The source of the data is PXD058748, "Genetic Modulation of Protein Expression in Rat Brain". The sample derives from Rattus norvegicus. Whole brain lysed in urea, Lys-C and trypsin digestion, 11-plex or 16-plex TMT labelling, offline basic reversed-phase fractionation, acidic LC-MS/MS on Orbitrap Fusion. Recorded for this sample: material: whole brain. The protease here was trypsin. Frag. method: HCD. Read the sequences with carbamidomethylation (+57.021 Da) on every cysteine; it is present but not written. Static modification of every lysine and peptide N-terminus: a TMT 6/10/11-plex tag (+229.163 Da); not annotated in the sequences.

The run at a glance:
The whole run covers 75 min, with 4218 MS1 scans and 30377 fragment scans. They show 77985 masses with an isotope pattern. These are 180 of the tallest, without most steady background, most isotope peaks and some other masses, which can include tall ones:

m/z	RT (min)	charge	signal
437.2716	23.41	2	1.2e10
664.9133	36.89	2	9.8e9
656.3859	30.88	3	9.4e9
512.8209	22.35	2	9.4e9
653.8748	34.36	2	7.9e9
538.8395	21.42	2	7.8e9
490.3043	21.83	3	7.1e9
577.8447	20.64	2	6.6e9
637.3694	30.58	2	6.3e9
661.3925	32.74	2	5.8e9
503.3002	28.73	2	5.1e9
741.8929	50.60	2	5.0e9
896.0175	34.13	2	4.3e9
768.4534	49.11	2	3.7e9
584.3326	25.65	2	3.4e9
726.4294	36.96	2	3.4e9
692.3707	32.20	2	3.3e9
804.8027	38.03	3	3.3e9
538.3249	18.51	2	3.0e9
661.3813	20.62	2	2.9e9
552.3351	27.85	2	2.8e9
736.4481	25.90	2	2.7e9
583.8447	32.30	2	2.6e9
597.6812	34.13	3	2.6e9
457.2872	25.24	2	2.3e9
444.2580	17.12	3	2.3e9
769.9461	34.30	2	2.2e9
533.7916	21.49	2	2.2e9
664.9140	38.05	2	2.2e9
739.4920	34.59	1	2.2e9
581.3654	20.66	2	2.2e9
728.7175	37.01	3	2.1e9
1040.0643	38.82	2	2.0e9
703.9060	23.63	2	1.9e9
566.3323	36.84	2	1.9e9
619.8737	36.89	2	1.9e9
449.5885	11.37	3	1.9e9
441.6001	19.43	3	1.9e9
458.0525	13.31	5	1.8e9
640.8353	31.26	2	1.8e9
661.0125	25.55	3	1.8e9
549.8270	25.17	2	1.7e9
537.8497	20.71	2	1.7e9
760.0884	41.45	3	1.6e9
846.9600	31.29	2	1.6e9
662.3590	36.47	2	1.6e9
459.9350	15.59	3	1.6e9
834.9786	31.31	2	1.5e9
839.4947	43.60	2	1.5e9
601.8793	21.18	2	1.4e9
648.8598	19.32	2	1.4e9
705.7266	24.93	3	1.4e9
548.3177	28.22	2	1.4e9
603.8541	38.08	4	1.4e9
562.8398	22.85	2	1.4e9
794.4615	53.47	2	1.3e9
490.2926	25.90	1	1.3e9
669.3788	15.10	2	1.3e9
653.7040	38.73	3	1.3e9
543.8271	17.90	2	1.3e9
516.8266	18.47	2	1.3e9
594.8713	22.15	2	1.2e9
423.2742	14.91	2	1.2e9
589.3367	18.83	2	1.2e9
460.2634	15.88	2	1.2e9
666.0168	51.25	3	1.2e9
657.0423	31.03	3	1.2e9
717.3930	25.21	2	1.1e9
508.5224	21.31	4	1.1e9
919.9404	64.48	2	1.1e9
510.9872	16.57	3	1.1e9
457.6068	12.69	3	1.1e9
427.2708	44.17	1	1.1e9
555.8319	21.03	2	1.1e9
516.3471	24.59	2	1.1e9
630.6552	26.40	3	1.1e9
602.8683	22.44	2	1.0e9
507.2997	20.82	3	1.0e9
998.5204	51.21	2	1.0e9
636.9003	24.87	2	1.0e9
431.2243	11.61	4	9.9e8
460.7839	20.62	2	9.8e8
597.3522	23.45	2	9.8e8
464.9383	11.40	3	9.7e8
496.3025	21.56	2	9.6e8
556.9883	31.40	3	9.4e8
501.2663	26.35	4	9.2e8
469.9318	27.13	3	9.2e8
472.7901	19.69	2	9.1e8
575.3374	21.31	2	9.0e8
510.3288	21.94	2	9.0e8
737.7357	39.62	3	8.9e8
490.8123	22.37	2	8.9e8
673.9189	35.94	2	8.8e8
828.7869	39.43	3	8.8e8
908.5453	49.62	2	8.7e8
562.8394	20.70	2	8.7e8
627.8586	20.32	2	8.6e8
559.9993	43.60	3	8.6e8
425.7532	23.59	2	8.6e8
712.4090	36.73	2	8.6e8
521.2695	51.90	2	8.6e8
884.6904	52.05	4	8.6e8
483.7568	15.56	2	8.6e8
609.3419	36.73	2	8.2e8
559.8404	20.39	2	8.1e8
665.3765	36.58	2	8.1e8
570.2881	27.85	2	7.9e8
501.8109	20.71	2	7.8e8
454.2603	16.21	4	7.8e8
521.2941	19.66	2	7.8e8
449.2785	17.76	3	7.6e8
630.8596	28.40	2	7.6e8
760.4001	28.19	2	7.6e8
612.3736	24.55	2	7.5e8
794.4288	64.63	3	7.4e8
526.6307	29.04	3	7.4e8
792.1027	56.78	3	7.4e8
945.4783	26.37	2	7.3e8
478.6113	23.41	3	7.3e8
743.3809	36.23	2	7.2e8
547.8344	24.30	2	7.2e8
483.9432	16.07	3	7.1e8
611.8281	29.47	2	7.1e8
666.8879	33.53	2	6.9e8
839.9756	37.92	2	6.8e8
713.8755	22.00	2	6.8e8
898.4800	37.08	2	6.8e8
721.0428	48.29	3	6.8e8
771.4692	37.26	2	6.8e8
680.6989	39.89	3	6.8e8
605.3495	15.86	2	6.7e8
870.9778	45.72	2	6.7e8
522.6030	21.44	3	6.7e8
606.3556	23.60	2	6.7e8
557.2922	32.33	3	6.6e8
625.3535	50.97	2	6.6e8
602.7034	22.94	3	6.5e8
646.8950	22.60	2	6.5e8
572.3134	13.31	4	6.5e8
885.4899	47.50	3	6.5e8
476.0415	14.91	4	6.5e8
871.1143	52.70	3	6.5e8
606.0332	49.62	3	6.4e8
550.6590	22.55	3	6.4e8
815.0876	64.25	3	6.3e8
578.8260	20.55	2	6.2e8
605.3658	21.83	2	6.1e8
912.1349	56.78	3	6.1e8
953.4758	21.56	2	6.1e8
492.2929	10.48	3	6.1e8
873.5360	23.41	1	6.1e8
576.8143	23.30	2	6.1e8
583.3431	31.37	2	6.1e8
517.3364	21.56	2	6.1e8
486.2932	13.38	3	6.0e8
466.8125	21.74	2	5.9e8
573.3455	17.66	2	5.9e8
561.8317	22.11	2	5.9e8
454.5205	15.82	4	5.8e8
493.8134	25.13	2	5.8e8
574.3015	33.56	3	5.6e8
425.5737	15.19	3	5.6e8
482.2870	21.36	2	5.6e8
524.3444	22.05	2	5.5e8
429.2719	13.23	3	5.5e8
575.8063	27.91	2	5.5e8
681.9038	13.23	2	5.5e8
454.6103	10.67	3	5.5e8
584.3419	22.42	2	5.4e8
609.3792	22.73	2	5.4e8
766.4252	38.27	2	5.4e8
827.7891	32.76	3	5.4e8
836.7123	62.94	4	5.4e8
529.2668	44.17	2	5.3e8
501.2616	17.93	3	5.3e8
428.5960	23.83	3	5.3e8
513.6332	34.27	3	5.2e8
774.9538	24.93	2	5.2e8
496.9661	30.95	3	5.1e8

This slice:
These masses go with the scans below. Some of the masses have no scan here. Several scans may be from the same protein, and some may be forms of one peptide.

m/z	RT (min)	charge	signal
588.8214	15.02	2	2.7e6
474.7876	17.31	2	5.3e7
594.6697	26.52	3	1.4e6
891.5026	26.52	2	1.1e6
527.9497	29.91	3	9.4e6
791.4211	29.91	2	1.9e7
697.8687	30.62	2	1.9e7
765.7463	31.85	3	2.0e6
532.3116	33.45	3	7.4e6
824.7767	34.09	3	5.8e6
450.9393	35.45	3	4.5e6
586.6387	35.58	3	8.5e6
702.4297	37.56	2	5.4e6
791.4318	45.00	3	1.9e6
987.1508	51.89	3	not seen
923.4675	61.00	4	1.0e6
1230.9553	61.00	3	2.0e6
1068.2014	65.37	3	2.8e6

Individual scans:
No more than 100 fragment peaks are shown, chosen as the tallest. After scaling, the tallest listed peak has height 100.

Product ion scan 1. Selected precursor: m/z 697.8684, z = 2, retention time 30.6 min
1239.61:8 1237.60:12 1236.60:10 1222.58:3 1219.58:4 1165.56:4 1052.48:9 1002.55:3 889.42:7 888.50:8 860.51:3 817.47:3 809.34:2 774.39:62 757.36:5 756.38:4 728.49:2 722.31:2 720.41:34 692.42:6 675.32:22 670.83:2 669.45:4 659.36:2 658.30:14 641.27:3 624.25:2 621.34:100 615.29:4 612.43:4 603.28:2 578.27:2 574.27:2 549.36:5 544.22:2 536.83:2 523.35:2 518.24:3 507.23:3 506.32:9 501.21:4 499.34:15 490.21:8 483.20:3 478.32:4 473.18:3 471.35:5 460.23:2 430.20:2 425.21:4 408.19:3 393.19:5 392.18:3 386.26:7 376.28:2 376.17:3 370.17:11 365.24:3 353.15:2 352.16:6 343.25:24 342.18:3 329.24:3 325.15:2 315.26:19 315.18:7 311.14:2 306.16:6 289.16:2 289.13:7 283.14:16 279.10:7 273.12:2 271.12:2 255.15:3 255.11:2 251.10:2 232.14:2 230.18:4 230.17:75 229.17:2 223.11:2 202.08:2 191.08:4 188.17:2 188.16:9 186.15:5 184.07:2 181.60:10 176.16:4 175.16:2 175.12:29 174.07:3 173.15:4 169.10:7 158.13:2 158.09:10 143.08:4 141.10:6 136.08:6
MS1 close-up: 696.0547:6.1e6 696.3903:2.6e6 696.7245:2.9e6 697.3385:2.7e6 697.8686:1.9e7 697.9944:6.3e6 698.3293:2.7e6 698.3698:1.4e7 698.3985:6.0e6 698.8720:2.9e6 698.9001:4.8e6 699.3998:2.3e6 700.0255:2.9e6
Best candidate: LYDVPANSMR [0.99]
Protein: BUB3 mitotic checkpoint protein (Bub3, A0A8I5ZYB5)
Peak identities:
mz,ion
175.12,y1
306.16,y2
393.19,y3
507.23,y4
578.27,y5
675.32,y6
774.39,y7
889.42,y8
1052.48,y9
343.25,b1
506.32,b2
621.34,b3
720.41,b4
817.47,b5
888.50,b6
1002.55,b7
158.09,y1-NH3
289.13,y2-NH3
376.17,y3-NH3
490.21,y4-NH3
658.30,y6-NH3
756.38,y7-H2O
757.36,y7-NH3
315.26,a1
478.32,a2
692.42,a4
860.51,a6
141.10,internal-PA-CO
169.10,internal-PA
184.07,internal-NS-H2O
202.08,internal-NS
251.10,internal-YD-CO
255.11,internal-ANS-H2O
273.12,internal-ANS
279.10,internal-YD
283.14,internal-PAN
370.17,internal-PANS
501.21,internal-PANSM
136.08,immonium Y
230.17,whole tag

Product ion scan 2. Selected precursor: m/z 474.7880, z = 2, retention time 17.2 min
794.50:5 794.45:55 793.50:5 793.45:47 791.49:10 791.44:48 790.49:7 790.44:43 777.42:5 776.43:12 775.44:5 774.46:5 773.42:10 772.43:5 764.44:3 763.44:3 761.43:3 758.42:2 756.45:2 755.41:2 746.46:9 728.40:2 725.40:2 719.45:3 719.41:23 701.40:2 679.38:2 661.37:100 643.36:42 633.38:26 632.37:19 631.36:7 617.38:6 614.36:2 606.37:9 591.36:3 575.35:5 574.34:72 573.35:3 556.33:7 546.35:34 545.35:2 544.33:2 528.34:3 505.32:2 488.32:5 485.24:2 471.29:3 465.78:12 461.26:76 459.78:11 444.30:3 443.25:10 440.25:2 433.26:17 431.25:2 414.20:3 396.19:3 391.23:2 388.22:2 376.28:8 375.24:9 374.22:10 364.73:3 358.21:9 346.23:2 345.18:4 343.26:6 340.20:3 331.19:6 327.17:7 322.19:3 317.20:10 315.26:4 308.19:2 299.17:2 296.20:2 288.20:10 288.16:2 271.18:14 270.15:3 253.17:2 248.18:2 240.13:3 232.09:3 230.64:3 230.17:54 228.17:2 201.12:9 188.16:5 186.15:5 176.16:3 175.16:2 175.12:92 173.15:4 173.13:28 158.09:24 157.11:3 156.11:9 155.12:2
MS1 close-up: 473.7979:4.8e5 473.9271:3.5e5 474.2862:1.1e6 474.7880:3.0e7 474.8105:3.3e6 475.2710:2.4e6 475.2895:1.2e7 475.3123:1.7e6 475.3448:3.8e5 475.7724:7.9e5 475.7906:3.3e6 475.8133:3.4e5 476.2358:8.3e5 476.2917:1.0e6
Best candidate: SGSLSIR [0.85]; or SGSLSLR [0.10]
Protein: RAS protein activator like 1 (Rasal1, D3ZHY9)
Peak identities (first sequence):
mz,ion
175.12,y1
288.20,y2
375.24,y3
488.32,y4
575.35,y5
632.37,y6
317.20,b1
374.22,b2
461.26,b3
574.34,b4
661.37,b5
774.46,b6
157.11,y1-H2O
158.09,y1-NH3
271.18,y2-NH3
358.21,y3-NH3
471.29,y4-NH3
614.36,y6-H2O
443.25,b3-H2O
556.33,b4-H2O
643.36,b5-H2O
756.45,b6-H2O
346.23,a2
433.26,a3
546.35,a4
633.38,a5
746.46,a6
465.78,prec-H2O++
173.13,internal-SL-CO
201.12,internal-SL
270.15,internal-SLS-H2O
288.16,internal-SLS
345.18,internal-GSLS
230.17,whole tag

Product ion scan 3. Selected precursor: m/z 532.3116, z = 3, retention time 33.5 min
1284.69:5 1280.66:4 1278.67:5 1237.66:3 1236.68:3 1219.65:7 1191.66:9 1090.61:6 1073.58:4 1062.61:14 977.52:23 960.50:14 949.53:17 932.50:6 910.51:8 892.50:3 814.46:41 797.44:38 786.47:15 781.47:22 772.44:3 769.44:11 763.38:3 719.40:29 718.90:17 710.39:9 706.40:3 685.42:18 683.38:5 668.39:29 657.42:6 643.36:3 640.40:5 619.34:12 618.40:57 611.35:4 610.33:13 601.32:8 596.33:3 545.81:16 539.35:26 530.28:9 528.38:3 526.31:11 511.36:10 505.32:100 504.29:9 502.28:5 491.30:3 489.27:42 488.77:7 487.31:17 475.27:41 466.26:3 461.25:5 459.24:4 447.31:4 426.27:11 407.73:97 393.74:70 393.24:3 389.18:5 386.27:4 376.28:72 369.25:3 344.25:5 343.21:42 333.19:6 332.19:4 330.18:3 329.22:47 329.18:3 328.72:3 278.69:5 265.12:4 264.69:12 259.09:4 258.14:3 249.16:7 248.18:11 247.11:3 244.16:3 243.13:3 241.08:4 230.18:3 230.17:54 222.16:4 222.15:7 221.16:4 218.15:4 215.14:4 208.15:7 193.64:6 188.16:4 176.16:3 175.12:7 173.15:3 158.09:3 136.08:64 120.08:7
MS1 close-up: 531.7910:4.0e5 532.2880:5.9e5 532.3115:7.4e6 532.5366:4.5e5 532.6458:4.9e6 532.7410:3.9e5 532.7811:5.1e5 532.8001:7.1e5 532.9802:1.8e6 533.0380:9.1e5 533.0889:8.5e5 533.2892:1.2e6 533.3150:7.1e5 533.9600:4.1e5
Best candidate: RGLEEYLEK [0.99]
Protein: Sorting nexin-27 (Snx27, Q8K4V4)
Peak identities:
mz,ion
376.28,y1
505.32,y2
618.40,y3
781.47,y4
910.51,y5
386.27,b1
193.64,b1++
222.15,b2++
278.69,b3++
685.42,b4
343.21,b4++
814.46,b5
407.73,b5++
977.52,b6
489.27,b6++
1090.61,b7
545.81,b7++
1219.65,b8
610.33,b8++
487.31,y2-H2O
244.16,y2-H2O++
892.50,y5-H2O
1191.66,y8-H2O
426.27,b2-NH3
539.35,b3-NH3
668.39,b4-NH3
797.44,b5-NH3
960.50,b6-NH3
1073.58,b7-NH3
528.38,a3
657.42,a4
786.47,a5
949.53,a6
1062.61,a7
526.31,prec-H2O+++
215.14,internal-LE-CO
241.08,internal-EE-H2O
243.13,internal-LE
259.09,internal-EE
136.08,immonium Y
230.17,whole tag

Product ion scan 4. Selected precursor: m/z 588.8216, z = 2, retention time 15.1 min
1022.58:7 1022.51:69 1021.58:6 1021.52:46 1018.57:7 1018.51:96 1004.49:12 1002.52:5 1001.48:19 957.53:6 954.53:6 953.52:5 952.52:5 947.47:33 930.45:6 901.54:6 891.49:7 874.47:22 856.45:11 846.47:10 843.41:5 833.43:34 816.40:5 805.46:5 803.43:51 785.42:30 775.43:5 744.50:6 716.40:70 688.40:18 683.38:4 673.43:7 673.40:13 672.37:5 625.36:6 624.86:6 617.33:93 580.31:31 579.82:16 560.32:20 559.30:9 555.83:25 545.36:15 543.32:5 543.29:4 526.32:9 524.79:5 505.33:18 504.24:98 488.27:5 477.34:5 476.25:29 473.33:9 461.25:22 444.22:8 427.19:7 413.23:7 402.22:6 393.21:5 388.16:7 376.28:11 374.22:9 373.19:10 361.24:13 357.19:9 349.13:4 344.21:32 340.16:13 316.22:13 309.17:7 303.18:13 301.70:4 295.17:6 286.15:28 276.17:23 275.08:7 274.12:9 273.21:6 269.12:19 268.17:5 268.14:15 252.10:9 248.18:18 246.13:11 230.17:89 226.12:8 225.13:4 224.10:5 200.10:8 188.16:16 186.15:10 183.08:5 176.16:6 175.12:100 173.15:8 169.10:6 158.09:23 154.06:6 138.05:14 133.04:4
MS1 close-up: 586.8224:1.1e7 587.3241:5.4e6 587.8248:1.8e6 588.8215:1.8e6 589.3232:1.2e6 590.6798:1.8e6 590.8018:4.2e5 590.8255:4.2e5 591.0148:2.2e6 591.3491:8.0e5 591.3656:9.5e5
Best candidate: NCLVSAQR [0.99]
Protein: Inactive tyrosine-protein kinase 7 (Ptk7, A0A8I6ALM9)
Peak identities:
mz,ion
175.12,y1
303.18,y2
374.22,y3
461.25,y4
560.32,y5
673.40,y6
833.43,y7
344.21,b1
504.24,b2
617.33,b3
716.40,b4
803.43,b5
874.47,b6
1002.52,b7
158.09,y1-NH3
286.15,y2-NH3
357.19,y3-NH3
444.22,y4-NH3
543.29,y5-NH3
816.40,y7-NH3
785.42,b5-H2O
856.45,b6-H2O
316.22,a1
476.25,a2
688.40,a4
775.43,a5
846.47,a6
579.82,prec-H2O++
580.31,prec-NH3++
200.10,internal-AQ
246.13,internal-CL-CO
274.12,internal-CL
373.19,internal-CLV
133.04,immonium C(cam)
230.17,whole tag

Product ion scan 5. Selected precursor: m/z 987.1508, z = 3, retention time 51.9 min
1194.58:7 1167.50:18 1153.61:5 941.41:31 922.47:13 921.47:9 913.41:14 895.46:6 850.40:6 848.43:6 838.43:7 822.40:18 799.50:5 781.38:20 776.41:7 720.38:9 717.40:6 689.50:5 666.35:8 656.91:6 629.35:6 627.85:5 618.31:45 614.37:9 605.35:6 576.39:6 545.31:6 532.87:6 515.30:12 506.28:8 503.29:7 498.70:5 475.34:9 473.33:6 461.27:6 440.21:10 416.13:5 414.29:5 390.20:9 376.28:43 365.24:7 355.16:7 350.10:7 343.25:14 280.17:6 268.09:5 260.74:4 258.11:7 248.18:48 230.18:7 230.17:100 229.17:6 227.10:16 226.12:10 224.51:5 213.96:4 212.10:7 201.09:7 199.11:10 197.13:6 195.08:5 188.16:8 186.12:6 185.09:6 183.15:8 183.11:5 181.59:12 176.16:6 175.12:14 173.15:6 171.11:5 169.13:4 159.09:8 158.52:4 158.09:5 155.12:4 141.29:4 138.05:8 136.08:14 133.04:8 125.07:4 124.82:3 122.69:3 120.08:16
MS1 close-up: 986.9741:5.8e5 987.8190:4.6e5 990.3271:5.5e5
Best candidate: CVEYCPEVNVMVTGSWDQTVK [0.90]
Protein: BUB3 mitotic checkpoint protein (Bub3, A0A8I5ZYB5)
Peak identities:
mz,ion
376.28,y1
475.34,y2
576.39,y3
503.29,y6++
390.20,b1
618.31,b3
781.38,b4
941.41,b5
1167.50,b7
838.43,y13-H2O++
461.27,a2
913.41,a5
440.21,internal-PEVN
133.04,immonium C(cam)
136.08,immonium Y
159.09,immonium W
230.17,whole tag

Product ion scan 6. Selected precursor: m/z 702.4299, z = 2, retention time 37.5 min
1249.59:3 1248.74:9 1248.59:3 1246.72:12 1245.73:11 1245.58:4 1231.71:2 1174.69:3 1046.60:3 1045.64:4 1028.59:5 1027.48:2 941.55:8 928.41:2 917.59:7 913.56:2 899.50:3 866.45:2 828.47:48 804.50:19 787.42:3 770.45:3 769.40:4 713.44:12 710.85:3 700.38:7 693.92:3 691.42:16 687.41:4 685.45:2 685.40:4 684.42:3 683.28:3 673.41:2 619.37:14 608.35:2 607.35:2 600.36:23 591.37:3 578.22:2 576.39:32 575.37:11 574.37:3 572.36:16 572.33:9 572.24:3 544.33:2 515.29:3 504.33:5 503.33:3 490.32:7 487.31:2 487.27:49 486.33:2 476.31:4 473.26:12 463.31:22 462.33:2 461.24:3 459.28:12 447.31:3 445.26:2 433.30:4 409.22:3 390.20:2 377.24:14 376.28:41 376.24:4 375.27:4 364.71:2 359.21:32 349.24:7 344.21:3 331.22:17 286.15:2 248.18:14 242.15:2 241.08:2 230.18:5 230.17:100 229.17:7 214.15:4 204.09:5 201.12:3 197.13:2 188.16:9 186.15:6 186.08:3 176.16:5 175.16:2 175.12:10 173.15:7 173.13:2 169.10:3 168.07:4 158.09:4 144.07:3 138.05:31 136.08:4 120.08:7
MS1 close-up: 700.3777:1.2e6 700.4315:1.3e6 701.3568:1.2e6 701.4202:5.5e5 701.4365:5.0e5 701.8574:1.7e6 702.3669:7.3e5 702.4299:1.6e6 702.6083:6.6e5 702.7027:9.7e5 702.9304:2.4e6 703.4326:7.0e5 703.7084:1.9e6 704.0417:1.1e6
Best candidate: EQILDLSK [0.99]
Protein: Alpha-1,6-mannosylglycoprotein 6-beta-N-acetylglucosaminyltransferase A (Mgat5, Q08834)
Peak identities:
mz,ion
376.28,y1
463.31,y2
576.39,y3
691.42,y4
804.50,y5
917.59,y6
1045.64,y7
359.21,b1
487.27,b2
600.36,b3
713.44,b4
828.47,b5
941.55,b6
1028.59,b7
673.41,y4-H2O
331.22,a1
459.28,a2
572.36,a3
685.45,a4
913.56,a6
693.92,prec-NH3++
173.13,internal-LS-CO
201.12,internal-LS
214.15,internal-QI-CO
242.15,internal-QI
230.17,whole tag

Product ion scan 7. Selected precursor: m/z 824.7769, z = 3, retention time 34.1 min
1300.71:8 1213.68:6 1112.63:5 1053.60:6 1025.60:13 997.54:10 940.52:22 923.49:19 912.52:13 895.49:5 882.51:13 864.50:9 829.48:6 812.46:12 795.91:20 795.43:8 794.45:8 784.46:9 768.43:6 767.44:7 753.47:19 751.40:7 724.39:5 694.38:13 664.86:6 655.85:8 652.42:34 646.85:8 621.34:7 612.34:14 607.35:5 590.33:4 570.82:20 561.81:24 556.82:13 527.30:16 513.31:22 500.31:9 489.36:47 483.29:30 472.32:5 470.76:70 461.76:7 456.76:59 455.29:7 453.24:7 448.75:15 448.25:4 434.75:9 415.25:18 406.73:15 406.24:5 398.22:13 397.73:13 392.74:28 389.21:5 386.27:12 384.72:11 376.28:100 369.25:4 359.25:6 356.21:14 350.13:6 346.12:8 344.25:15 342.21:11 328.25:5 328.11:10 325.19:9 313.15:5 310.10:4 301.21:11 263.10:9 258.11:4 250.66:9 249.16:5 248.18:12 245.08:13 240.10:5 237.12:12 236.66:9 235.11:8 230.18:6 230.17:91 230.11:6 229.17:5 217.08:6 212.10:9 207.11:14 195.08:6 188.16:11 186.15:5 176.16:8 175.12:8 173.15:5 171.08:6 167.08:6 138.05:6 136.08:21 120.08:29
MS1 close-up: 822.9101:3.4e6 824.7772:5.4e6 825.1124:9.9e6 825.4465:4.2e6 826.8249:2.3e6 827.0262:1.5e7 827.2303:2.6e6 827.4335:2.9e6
Best candidate: RNPNTQLSTSFDETYIK [0.99]
Protein: Neuronal tyrosine-phosphorylated phosphoinositide-3-kinase adaptor 2 (Nyap2, A0A8I5ZK71)
Peak identities:
mz,ion
376.28,y1
489.36,y2
652.42,y3
753.47,y4
882.51,y5
997.54,y6
386.27,b1
500.31,b2
250.66,b2++
356.21,b4++
812.46,b5
406.73,b5++
940.52,b6
470.76,b6++
1053.60,b7
527.30,b7++
570.82,b8++
621.34,b9++
664.86,b10++
795.91,b12++
359.25,y1-NH3
864.50,y5-H2O
483.29,b2-NH3
694.38,b4-NH3
794.45,b5-H2O
795.43,b5-NH3
397.73,b5-H2O++
398.22,b5-NH3++
923.49,b6-NH3
461.76,b6-H2O++
561.81,b8-H2O++
612.34,b9-H2O++
655.85,b10-H2O++
472.32,a2
784.46,a5
912.52,a6
1025.60,a7
207.11,internal-SF-CO
212.10,internal-NP
217.08,internal-DE-CO
230.11,internal-TQ
235.11,internal-SF
245.08,internal-DE
263.10,internal-FD
313.15,internal-PNT
328.11,internal-DET-H2O
346.12,internal-DET
350.13,internal-SFD
120.08,immonium F
136.08,immonium Y
230.17,whole tag

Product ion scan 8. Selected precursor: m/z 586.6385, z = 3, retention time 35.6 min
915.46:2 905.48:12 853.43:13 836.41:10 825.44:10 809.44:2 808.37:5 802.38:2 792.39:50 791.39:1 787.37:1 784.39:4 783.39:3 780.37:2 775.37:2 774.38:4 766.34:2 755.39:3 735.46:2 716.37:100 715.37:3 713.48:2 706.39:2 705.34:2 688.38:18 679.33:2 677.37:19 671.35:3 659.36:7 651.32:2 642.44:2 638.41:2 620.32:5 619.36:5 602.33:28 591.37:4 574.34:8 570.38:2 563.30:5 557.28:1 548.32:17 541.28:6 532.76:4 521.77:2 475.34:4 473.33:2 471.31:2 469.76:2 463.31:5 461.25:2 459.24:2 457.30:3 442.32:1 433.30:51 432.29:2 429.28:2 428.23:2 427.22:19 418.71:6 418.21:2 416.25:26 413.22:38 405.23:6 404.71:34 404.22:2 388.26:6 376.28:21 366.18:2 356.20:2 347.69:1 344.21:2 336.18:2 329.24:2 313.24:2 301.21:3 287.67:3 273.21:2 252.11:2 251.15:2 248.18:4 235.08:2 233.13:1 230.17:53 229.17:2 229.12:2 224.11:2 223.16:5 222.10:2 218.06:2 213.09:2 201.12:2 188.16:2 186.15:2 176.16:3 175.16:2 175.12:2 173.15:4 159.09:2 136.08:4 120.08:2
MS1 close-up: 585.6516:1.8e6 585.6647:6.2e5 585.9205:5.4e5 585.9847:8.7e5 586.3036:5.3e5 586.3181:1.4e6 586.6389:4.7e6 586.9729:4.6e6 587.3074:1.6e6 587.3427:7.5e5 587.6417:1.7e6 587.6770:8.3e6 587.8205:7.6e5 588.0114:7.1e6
Best candidate: WWNHIDEDGK [0.99]
Protein: Golgi apparatus membrane protein TVP23 homolog (Tvp23b, A6HFC9)
Peak identities:
mz,ion
376.28,y1
433.30,y2
548.32,y3
677.37,y4
792.39,y5
905.48,y6
521.77,y7++
416.25,b1
602.33,b2
716.37,b3
853.43,b4
427.22,b4++
541.28,b6++
659.36,y4-H2O
774.38,y5-H2O
775.37,y5-NH3
836.41,b4-NH3
418.21,b4-H2O++
418.71,b4-NH3++
532.76,b6-NH3++
388.26,a1
574.34,a2
688.38,a3
825.44,a4
201.12,internal-ID-CO
223.16,internal-HI-CO
224.11,internal-NH-CO
229.12,internal-ID
251.15,internal-HI
252.11,internal-NH
366.18,internal-HID
159.09,immonium W
230.17,whole tag

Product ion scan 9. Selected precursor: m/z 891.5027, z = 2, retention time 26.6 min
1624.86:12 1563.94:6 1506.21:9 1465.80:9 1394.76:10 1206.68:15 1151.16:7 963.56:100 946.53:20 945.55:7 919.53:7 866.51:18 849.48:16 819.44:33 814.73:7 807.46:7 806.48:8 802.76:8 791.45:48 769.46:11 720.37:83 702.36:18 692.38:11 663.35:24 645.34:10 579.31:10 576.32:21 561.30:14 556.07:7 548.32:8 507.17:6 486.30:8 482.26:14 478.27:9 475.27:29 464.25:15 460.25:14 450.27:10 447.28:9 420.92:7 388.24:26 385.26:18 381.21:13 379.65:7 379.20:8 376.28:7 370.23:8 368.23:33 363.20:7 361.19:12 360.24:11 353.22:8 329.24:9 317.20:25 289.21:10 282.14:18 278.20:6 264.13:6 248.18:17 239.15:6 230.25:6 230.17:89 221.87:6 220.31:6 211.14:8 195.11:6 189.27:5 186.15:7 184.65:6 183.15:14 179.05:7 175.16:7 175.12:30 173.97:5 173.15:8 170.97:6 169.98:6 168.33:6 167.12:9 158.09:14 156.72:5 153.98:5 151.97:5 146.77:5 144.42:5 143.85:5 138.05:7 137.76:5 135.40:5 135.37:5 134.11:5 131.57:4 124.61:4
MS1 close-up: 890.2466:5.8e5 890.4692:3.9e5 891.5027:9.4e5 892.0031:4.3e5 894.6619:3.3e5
Best candidate: SASTSGVPPPSVTPLR [0.99]
Protein: Neuronal tyrosine-phosphorylated phosphoinositide-3-kinase adaptor 2 (Nyap2, A0A8I5ZK71)
Peak identities:
mz,ion
175.12,y1
385.26,y3
486.30,y4
769.46,y7
866.51,y8
963.56,y9
1206.68,y12
1394.76,y14
1465.80,y15
317.20,b1
388.24,b2
475.27,b3
576.32,b4
663.35,b5
720.37,b6
819.44,b7
158.09,y1-NH3
368.23,y3-NH3
849.48,y8-NH3
945.55,y9-H2O
946.53,y9-NH3
370.23,b2-H2O
645.34,b5-H2O
702.36,b6-H2O
289.21,a1
360.24,a2
447.28,a3
548.32,a4
692.38,a6
791.45,a7
167.12,internal-PP-CO
183.15,internal-PL-CO
195.11,internal-PP
211.14,internal-PL
264.13,internal-PPS-H2O
282.14,internal-PPS
379.20,internal-PPPS
381.21,internal-PPSV
478.27,internal-PPPSV
482.26,internal-PPSVT
579.31,internal-PPPSVT
230.17,whole tag

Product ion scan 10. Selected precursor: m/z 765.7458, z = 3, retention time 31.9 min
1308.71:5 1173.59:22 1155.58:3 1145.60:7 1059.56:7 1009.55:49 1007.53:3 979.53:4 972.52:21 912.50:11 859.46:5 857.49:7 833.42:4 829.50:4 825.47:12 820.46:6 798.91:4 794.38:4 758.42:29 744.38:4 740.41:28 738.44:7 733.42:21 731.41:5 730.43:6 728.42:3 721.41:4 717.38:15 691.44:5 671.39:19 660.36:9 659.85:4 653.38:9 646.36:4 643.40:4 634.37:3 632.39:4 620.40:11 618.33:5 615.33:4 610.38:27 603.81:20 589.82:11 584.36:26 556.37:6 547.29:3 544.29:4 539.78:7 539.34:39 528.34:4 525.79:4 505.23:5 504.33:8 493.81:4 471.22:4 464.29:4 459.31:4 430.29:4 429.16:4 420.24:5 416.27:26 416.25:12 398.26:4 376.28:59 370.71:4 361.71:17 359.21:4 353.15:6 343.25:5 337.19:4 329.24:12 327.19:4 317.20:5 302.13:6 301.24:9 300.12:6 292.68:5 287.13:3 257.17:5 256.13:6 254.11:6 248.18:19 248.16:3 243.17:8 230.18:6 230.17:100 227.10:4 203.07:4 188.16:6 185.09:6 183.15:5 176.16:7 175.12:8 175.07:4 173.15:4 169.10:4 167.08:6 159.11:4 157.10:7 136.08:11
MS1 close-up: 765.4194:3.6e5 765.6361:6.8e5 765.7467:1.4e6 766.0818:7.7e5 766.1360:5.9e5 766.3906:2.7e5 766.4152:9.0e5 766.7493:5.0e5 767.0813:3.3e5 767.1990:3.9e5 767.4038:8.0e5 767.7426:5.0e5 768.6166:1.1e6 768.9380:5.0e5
Best candidate: VSPASSVDSNIPSSQAYK [0.99]
Protein: ALF transcription elongation factor 4 (Aff4, A0A8I6GGV9)
Peak identities:
mz,ion
376.28,y1
539.34,y2
610.38,y3
738.44,y4
825.47,y5
912.50,y6
1009.55,y7
329.24,b1
416.27,b2
584.36,b4
671.39,b5
758.42,b6
857.49,b7
972.52,b8
1059.56,b9
1173.59,b10
721.41,y4-NH3
398.26,b2-H2O
653.38,b5-H2O
740.41,b6-H2O
1155.58,b10-H2O
301.24,a1
556.37,a4
643.40,a5
730.43,a6
829.50,a7
1145.60,a10
157.10,internal-SP-CO
167.08,internal-SP-H2O
169.10,internal-PA
175.07,internal-SS
185.09,internal-SP
203.07,internal-DS
256.13,internal-SPA
287.13,internal-SQA
302.13,internal-SVD
471.22,internal-PSSQA
136.08,immonium Y
230.17,whole tag

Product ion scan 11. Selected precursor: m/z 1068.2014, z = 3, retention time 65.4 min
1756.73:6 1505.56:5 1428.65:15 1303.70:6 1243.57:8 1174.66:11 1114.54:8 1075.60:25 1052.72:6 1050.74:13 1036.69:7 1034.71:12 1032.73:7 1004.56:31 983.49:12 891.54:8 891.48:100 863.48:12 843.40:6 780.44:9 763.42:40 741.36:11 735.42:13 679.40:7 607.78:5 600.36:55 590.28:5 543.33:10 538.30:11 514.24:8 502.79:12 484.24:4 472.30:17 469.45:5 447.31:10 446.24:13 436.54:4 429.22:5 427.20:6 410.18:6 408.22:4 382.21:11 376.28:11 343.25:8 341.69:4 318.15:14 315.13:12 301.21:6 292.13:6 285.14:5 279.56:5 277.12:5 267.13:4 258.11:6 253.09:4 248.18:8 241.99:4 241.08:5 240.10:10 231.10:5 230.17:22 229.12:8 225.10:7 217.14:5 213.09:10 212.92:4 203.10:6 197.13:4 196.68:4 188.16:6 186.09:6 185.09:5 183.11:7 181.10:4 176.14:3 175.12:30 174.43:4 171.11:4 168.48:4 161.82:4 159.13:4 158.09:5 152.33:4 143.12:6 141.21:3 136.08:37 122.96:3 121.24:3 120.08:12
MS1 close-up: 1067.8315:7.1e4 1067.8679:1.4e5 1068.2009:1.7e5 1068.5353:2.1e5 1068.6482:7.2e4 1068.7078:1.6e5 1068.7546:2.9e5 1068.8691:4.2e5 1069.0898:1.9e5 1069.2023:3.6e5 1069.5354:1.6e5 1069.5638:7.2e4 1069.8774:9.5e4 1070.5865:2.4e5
Best candidate: LEAGYQIAVETEQIGQEMLENLSHDR [0.99]
Protein: Vesicle transport through interaction with t-SNAREs homolog 1A (Vti1a, Q9JI51)
Peak identities:
mz,ion
175.12,y1
427.20,y3
514.24,y4
741.36,y6
983.49,y8
1114.54,y9
1243.57,y10
1428.65,y12
343.25,b1
472.30,b2
543.33,b3
600.36,b4
763.42,b5
891.48,b6
1004.56,b7
1075.60,b8
1174.66,b9
1303.70,b10
158.09,y1-NH3
410.18,y3-NH3
735.42,a5
863.48,a6
143.12,internal-AV-CO
171.11,internal-AV
186.09,internal-GQ
203.10,internal-ET-CO
213.09,internal-ET-H2O
225.10,internal-SH
229.12,internal-VE
231.10,internal-ET
240.10,internal-EQ-H2O
253.09,internal-HD
258.11,internal-EQ
292.13,internal-YQ
315.13,internal-GQE
136.08,immonium Y
230.17,whole tag

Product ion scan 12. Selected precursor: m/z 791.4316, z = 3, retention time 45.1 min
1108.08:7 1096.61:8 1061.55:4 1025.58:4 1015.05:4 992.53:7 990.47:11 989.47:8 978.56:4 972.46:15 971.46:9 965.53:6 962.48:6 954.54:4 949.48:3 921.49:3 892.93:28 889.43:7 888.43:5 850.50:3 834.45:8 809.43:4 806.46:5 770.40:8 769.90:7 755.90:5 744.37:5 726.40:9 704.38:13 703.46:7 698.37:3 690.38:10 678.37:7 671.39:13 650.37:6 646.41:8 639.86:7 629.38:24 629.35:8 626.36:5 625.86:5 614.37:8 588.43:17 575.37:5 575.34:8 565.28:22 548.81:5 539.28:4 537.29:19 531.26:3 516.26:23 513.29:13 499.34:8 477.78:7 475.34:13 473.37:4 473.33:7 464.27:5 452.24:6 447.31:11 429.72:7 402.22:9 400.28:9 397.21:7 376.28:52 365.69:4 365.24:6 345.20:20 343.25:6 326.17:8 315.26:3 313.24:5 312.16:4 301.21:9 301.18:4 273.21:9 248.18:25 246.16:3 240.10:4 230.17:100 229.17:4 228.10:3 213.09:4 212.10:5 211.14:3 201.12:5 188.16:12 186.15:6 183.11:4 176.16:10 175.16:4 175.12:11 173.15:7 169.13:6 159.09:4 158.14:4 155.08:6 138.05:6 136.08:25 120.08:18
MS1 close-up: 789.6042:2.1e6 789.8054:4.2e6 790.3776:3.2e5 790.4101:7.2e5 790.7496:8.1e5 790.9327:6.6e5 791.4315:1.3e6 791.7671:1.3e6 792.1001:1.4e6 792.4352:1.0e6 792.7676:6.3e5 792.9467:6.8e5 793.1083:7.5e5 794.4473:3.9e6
Best candidate: DGYINKEEMMDIVK [0.99]
Protein: A-type potassium channel modulatory protein KCNIP1 (Kcnip1, Q8R426)
Peak identities:
mz,ion
376.28,y1
475.34,y2
588.43,y3
703.46,y4
965.53,y6
345.20,b1
402.22,b2
565.28,b3
678.37,b4
575.34,b6++
639.86,b7++
704.38,b8++
769.90,b9++
892.93,b11++
949.48,b12++
539.28,y7-NH3++
537.29,a3
650.37,a4
136.08,immonium Y
230.17,whole tag
770.40,b9++ 13C

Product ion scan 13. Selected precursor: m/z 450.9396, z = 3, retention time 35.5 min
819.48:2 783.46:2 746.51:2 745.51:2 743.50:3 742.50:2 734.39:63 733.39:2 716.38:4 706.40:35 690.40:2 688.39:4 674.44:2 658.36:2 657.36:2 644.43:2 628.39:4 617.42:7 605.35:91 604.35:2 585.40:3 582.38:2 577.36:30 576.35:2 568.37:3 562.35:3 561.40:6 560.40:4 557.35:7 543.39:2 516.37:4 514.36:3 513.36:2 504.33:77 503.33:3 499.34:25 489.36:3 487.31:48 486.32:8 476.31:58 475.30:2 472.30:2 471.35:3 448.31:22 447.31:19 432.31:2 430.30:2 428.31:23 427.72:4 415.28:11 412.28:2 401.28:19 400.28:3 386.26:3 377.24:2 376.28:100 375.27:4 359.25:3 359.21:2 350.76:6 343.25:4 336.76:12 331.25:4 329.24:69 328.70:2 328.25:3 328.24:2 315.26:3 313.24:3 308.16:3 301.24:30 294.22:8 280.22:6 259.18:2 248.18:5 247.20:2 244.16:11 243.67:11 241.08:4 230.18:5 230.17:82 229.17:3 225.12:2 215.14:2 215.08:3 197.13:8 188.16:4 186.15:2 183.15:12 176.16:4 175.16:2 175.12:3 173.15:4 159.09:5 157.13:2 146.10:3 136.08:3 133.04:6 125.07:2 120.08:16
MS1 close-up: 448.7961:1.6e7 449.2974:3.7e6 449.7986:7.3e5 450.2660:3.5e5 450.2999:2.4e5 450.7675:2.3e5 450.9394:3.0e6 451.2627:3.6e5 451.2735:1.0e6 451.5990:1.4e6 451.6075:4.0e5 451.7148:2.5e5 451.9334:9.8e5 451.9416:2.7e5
Best candidate: VFEEIQK [0.95]
Protein: Nardilysin (Nrdc, P47245)
Peak identities:
mz,ion
376.28,y1
504.33,y2
617.42,y3
329.24,b1
476.31,b2
605.35,b3
734.39,b4
359.25,y1-NH3
486.32,y2-H2O
487.31,y2-NH3
244.16,y2-NH3++
716.38,b4-H2O
301.24,a1
448.31,a2
577.36,a3
706.40,a4
120.08,immonium F
230.17,whole tag

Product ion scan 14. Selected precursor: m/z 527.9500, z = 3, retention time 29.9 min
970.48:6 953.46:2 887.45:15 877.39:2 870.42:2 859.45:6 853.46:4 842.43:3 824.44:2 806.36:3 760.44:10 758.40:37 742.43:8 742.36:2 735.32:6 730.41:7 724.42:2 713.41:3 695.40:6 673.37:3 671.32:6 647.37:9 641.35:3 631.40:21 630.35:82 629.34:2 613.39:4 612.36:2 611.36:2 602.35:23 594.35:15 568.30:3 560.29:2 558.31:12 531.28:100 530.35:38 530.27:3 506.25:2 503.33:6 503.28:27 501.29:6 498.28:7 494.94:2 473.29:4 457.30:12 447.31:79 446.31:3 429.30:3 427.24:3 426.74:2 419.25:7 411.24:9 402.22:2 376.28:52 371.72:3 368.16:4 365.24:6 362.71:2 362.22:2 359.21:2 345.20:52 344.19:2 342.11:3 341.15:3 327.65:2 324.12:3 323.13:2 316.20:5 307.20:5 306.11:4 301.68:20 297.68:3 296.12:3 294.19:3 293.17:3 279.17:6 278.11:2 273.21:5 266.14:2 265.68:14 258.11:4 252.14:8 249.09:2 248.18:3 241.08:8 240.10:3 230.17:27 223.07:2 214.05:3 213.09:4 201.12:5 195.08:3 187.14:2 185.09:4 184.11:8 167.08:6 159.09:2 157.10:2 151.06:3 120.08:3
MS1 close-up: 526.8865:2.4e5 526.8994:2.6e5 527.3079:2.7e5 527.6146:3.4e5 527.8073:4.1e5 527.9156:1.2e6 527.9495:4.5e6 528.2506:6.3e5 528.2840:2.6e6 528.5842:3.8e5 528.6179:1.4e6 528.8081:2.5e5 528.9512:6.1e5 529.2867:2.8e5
Best candidate: DWVQETM[+15.9949]AK [0.99]
Protein: Haptoglobin (Hp, P06866)
Peak identities:
mz,ion
376.28,y1
447.31,y2
594.35,y3
297.68,y3++
695.40,y4
824.44,y5
345.20,b1
531.28,b2
630.35,b3
758.40,b4
887.45,b5
429.30,y2-H2O
530.35,y3-CH4SO
265.68,y3-CH4SO++
631.40,y4-CH4SO
760.44,y5-CH4SO
870.42,b5-NH3
970.48,b6-H2O
503.28,a2
602.35,a3
730.41,a4
859.45,a5
240.10,internal-QE-H2O
249.09,internal-TM[+15.9949]
258.11,internal-QE
159.09,immonium W
230.17,whole tag

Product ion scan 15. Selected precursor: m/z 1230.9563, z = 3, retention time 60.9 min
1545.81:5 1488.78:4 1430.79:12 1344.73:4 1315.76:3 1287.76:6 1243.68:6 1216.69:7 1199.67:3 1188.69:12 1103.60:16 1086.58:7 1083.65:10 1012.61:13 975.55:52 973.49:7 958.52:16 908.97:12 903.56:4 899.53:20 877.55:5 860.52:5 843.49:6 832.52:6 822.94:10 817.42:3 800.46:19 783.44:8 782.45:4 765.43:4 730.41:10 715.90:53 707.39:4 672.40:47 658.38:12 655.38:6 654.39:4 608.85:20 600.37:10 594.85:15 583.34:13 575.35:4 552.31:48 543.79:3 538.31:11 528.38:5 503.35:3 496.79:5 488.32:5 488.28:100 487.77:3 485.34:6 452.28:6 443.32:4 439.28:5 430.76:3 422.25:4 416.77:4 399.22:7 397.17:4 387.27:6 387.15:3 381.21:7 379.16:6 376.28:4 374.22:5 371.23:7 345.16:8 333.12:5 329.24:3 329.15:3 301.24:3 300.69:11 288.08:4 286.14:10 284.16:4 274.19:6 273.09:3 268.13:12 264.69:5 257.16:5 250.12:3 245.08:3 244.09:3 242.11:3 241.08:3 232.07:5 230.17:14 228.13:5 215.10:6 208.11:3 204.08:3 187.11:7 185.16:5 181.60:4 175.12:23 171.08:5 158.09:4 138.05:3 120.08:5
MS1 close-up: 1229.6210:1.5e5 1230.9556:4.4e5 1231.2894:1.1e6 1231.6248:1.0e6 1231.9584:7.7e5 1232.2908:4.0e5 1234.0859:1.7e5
Best candidate: VRDFLDQLVDVDGDEEAGGSTCALVQPSTIVR [0.99]
Protein: RAS protein activator like 1 (Rasal1, D3ZHY9)
Peak identities:
mz,ion
175.12,y1
274.19,y2
387.27,y3
488.32,y4
575.35,y5
672.40,y6
800.46,y7
899.53,y8
1012.61,y9
1083.65,y10
1243.68,y11
1344.73,y12
1488.78,y14
1545.81,y15
329.24,b1
485.34,b2
600.37,b3
300.69,b3++
374.22,b4++
860.52,b5
430.76,b5++
975.55,b6
488.28,b6++
1103.60,b7
552.31,b7++
1216.69,b8
608.85,b8++
1315.76,b9
658.38,b9++
1430.79,b10
715.90,b10++
765.43,b11++
822.94,b12++
908.97,b14++
973.49,b15++
158.09,y1-NH3
257.16,y2-NH3
654.39,y6-H2O
655.38,y6-NH3
782.45,y7-H2O
783.44,y7-NH3
583.34,b3-NH3
730.41,b4-NH3
843.49,b5-NH3
422.25,b5-NH3++
958.52,b6-NH3
1086.58,b7-NH3
543.79,b7-NH3++
1199.67,b8-NH3
707.39,b10-NH3++
301.24,a1
832.52,a5
1188.69,a8
1287.76,a9
187.11,internal-VD-CO
204.08,internal-CA-CO
215.10,internal-VD
228.13,internal-VQ
232.07,internal-CA
244.09,internal-DQ
245.08,internal-DE
268.13,internal-PST-H2O
286.14,internal-PST
288.08,internal-DGD
333.12,internal-TCA
345.16,internal-CAL
387.15,internal-DVDG
399.22,internal-PSTI
120.08,immonium F
230.17,whole tag

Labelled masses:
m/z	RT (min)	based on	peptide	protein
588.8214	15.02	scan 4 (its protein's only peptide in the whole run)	NCLVSAQR	Ptk7 (rests on one peptide)
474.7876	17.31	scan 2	SGSLSIR	Rasal1
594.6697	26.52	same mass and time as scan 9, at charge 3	SASTSGVPPPSVTPLR	Nyap2
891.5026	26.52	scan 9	SASTSGVPPPSVTPLR	Nyap2
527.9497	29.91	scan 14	DWVQETM[+15.9949]AK	Hp
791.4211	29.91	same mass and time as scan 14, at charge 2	DWVQETM[+15.9949]AK	Hp
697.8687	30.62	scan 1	LYDVPANSMR	Bub3
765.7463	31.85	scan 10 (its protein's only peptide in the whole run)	VSPASSVDSNIPSSQAYK	Aff4 (rests on one peptide)
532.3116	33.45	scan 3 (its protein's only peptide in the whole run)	RGLEEYLEK	Snx27 (rests on one peptide)
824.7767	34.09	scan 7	RNPNTQLSTSFDETYIK	Nyap2
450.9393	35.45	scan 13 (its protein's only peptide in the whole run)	VFEEIQK	Nrdc (rests on one peptide)
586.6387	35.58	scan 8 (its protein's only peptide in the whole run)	WWNHIDEDGK	Tvp23b (rests on one peptide)
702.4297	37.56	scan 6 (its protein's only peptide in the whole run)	EQILDLSK	Mgat5 (rests on one peptide)
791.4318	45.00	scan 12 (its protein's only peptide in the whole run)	DGYINKEEMMDIVK	Kcnip1 (rests on one peptide)
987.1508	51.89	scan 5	CVEYCPEVNVMVTGSWDQTVK	Bub3
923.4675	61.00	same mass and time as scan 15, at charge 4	VRDFLDQLVDVDGDEEAGGSTCALVQPSTIVR	Rasal1
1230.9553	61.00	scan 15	VRDFLDQLVDVDGDEEAGGSTCALVQPSTIVR	Rasal1
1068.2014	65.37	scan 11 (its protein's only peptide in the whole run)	LEAGYQIAVETEQIGQEMLENLSHDR	Vti1a (rests on one peptide)

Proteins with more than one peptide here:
- Scans 1 and 5: 2 peptides of BUB3 mitotic checkpoint protein (Bub3, A0A8I5ZYB5). These scans cover residues 41-50 and 101-121 of its 343 residues.
- Scans 2 and 15: 2 peptides of RAS protein activator like 1 (Rasal1, D3ZHY9). These scans cover residues 4-10 and 537-568 of its 801 residues.
- Scans 7 and 9: 2 peptides of Neuronal tyrosine-phosphorylated phosphoinositide-3-kinase adaptor 2 (Nyap2, A0A8I5ZK71). These scans cover residues 229-245 and 650-665 of its 749 residues.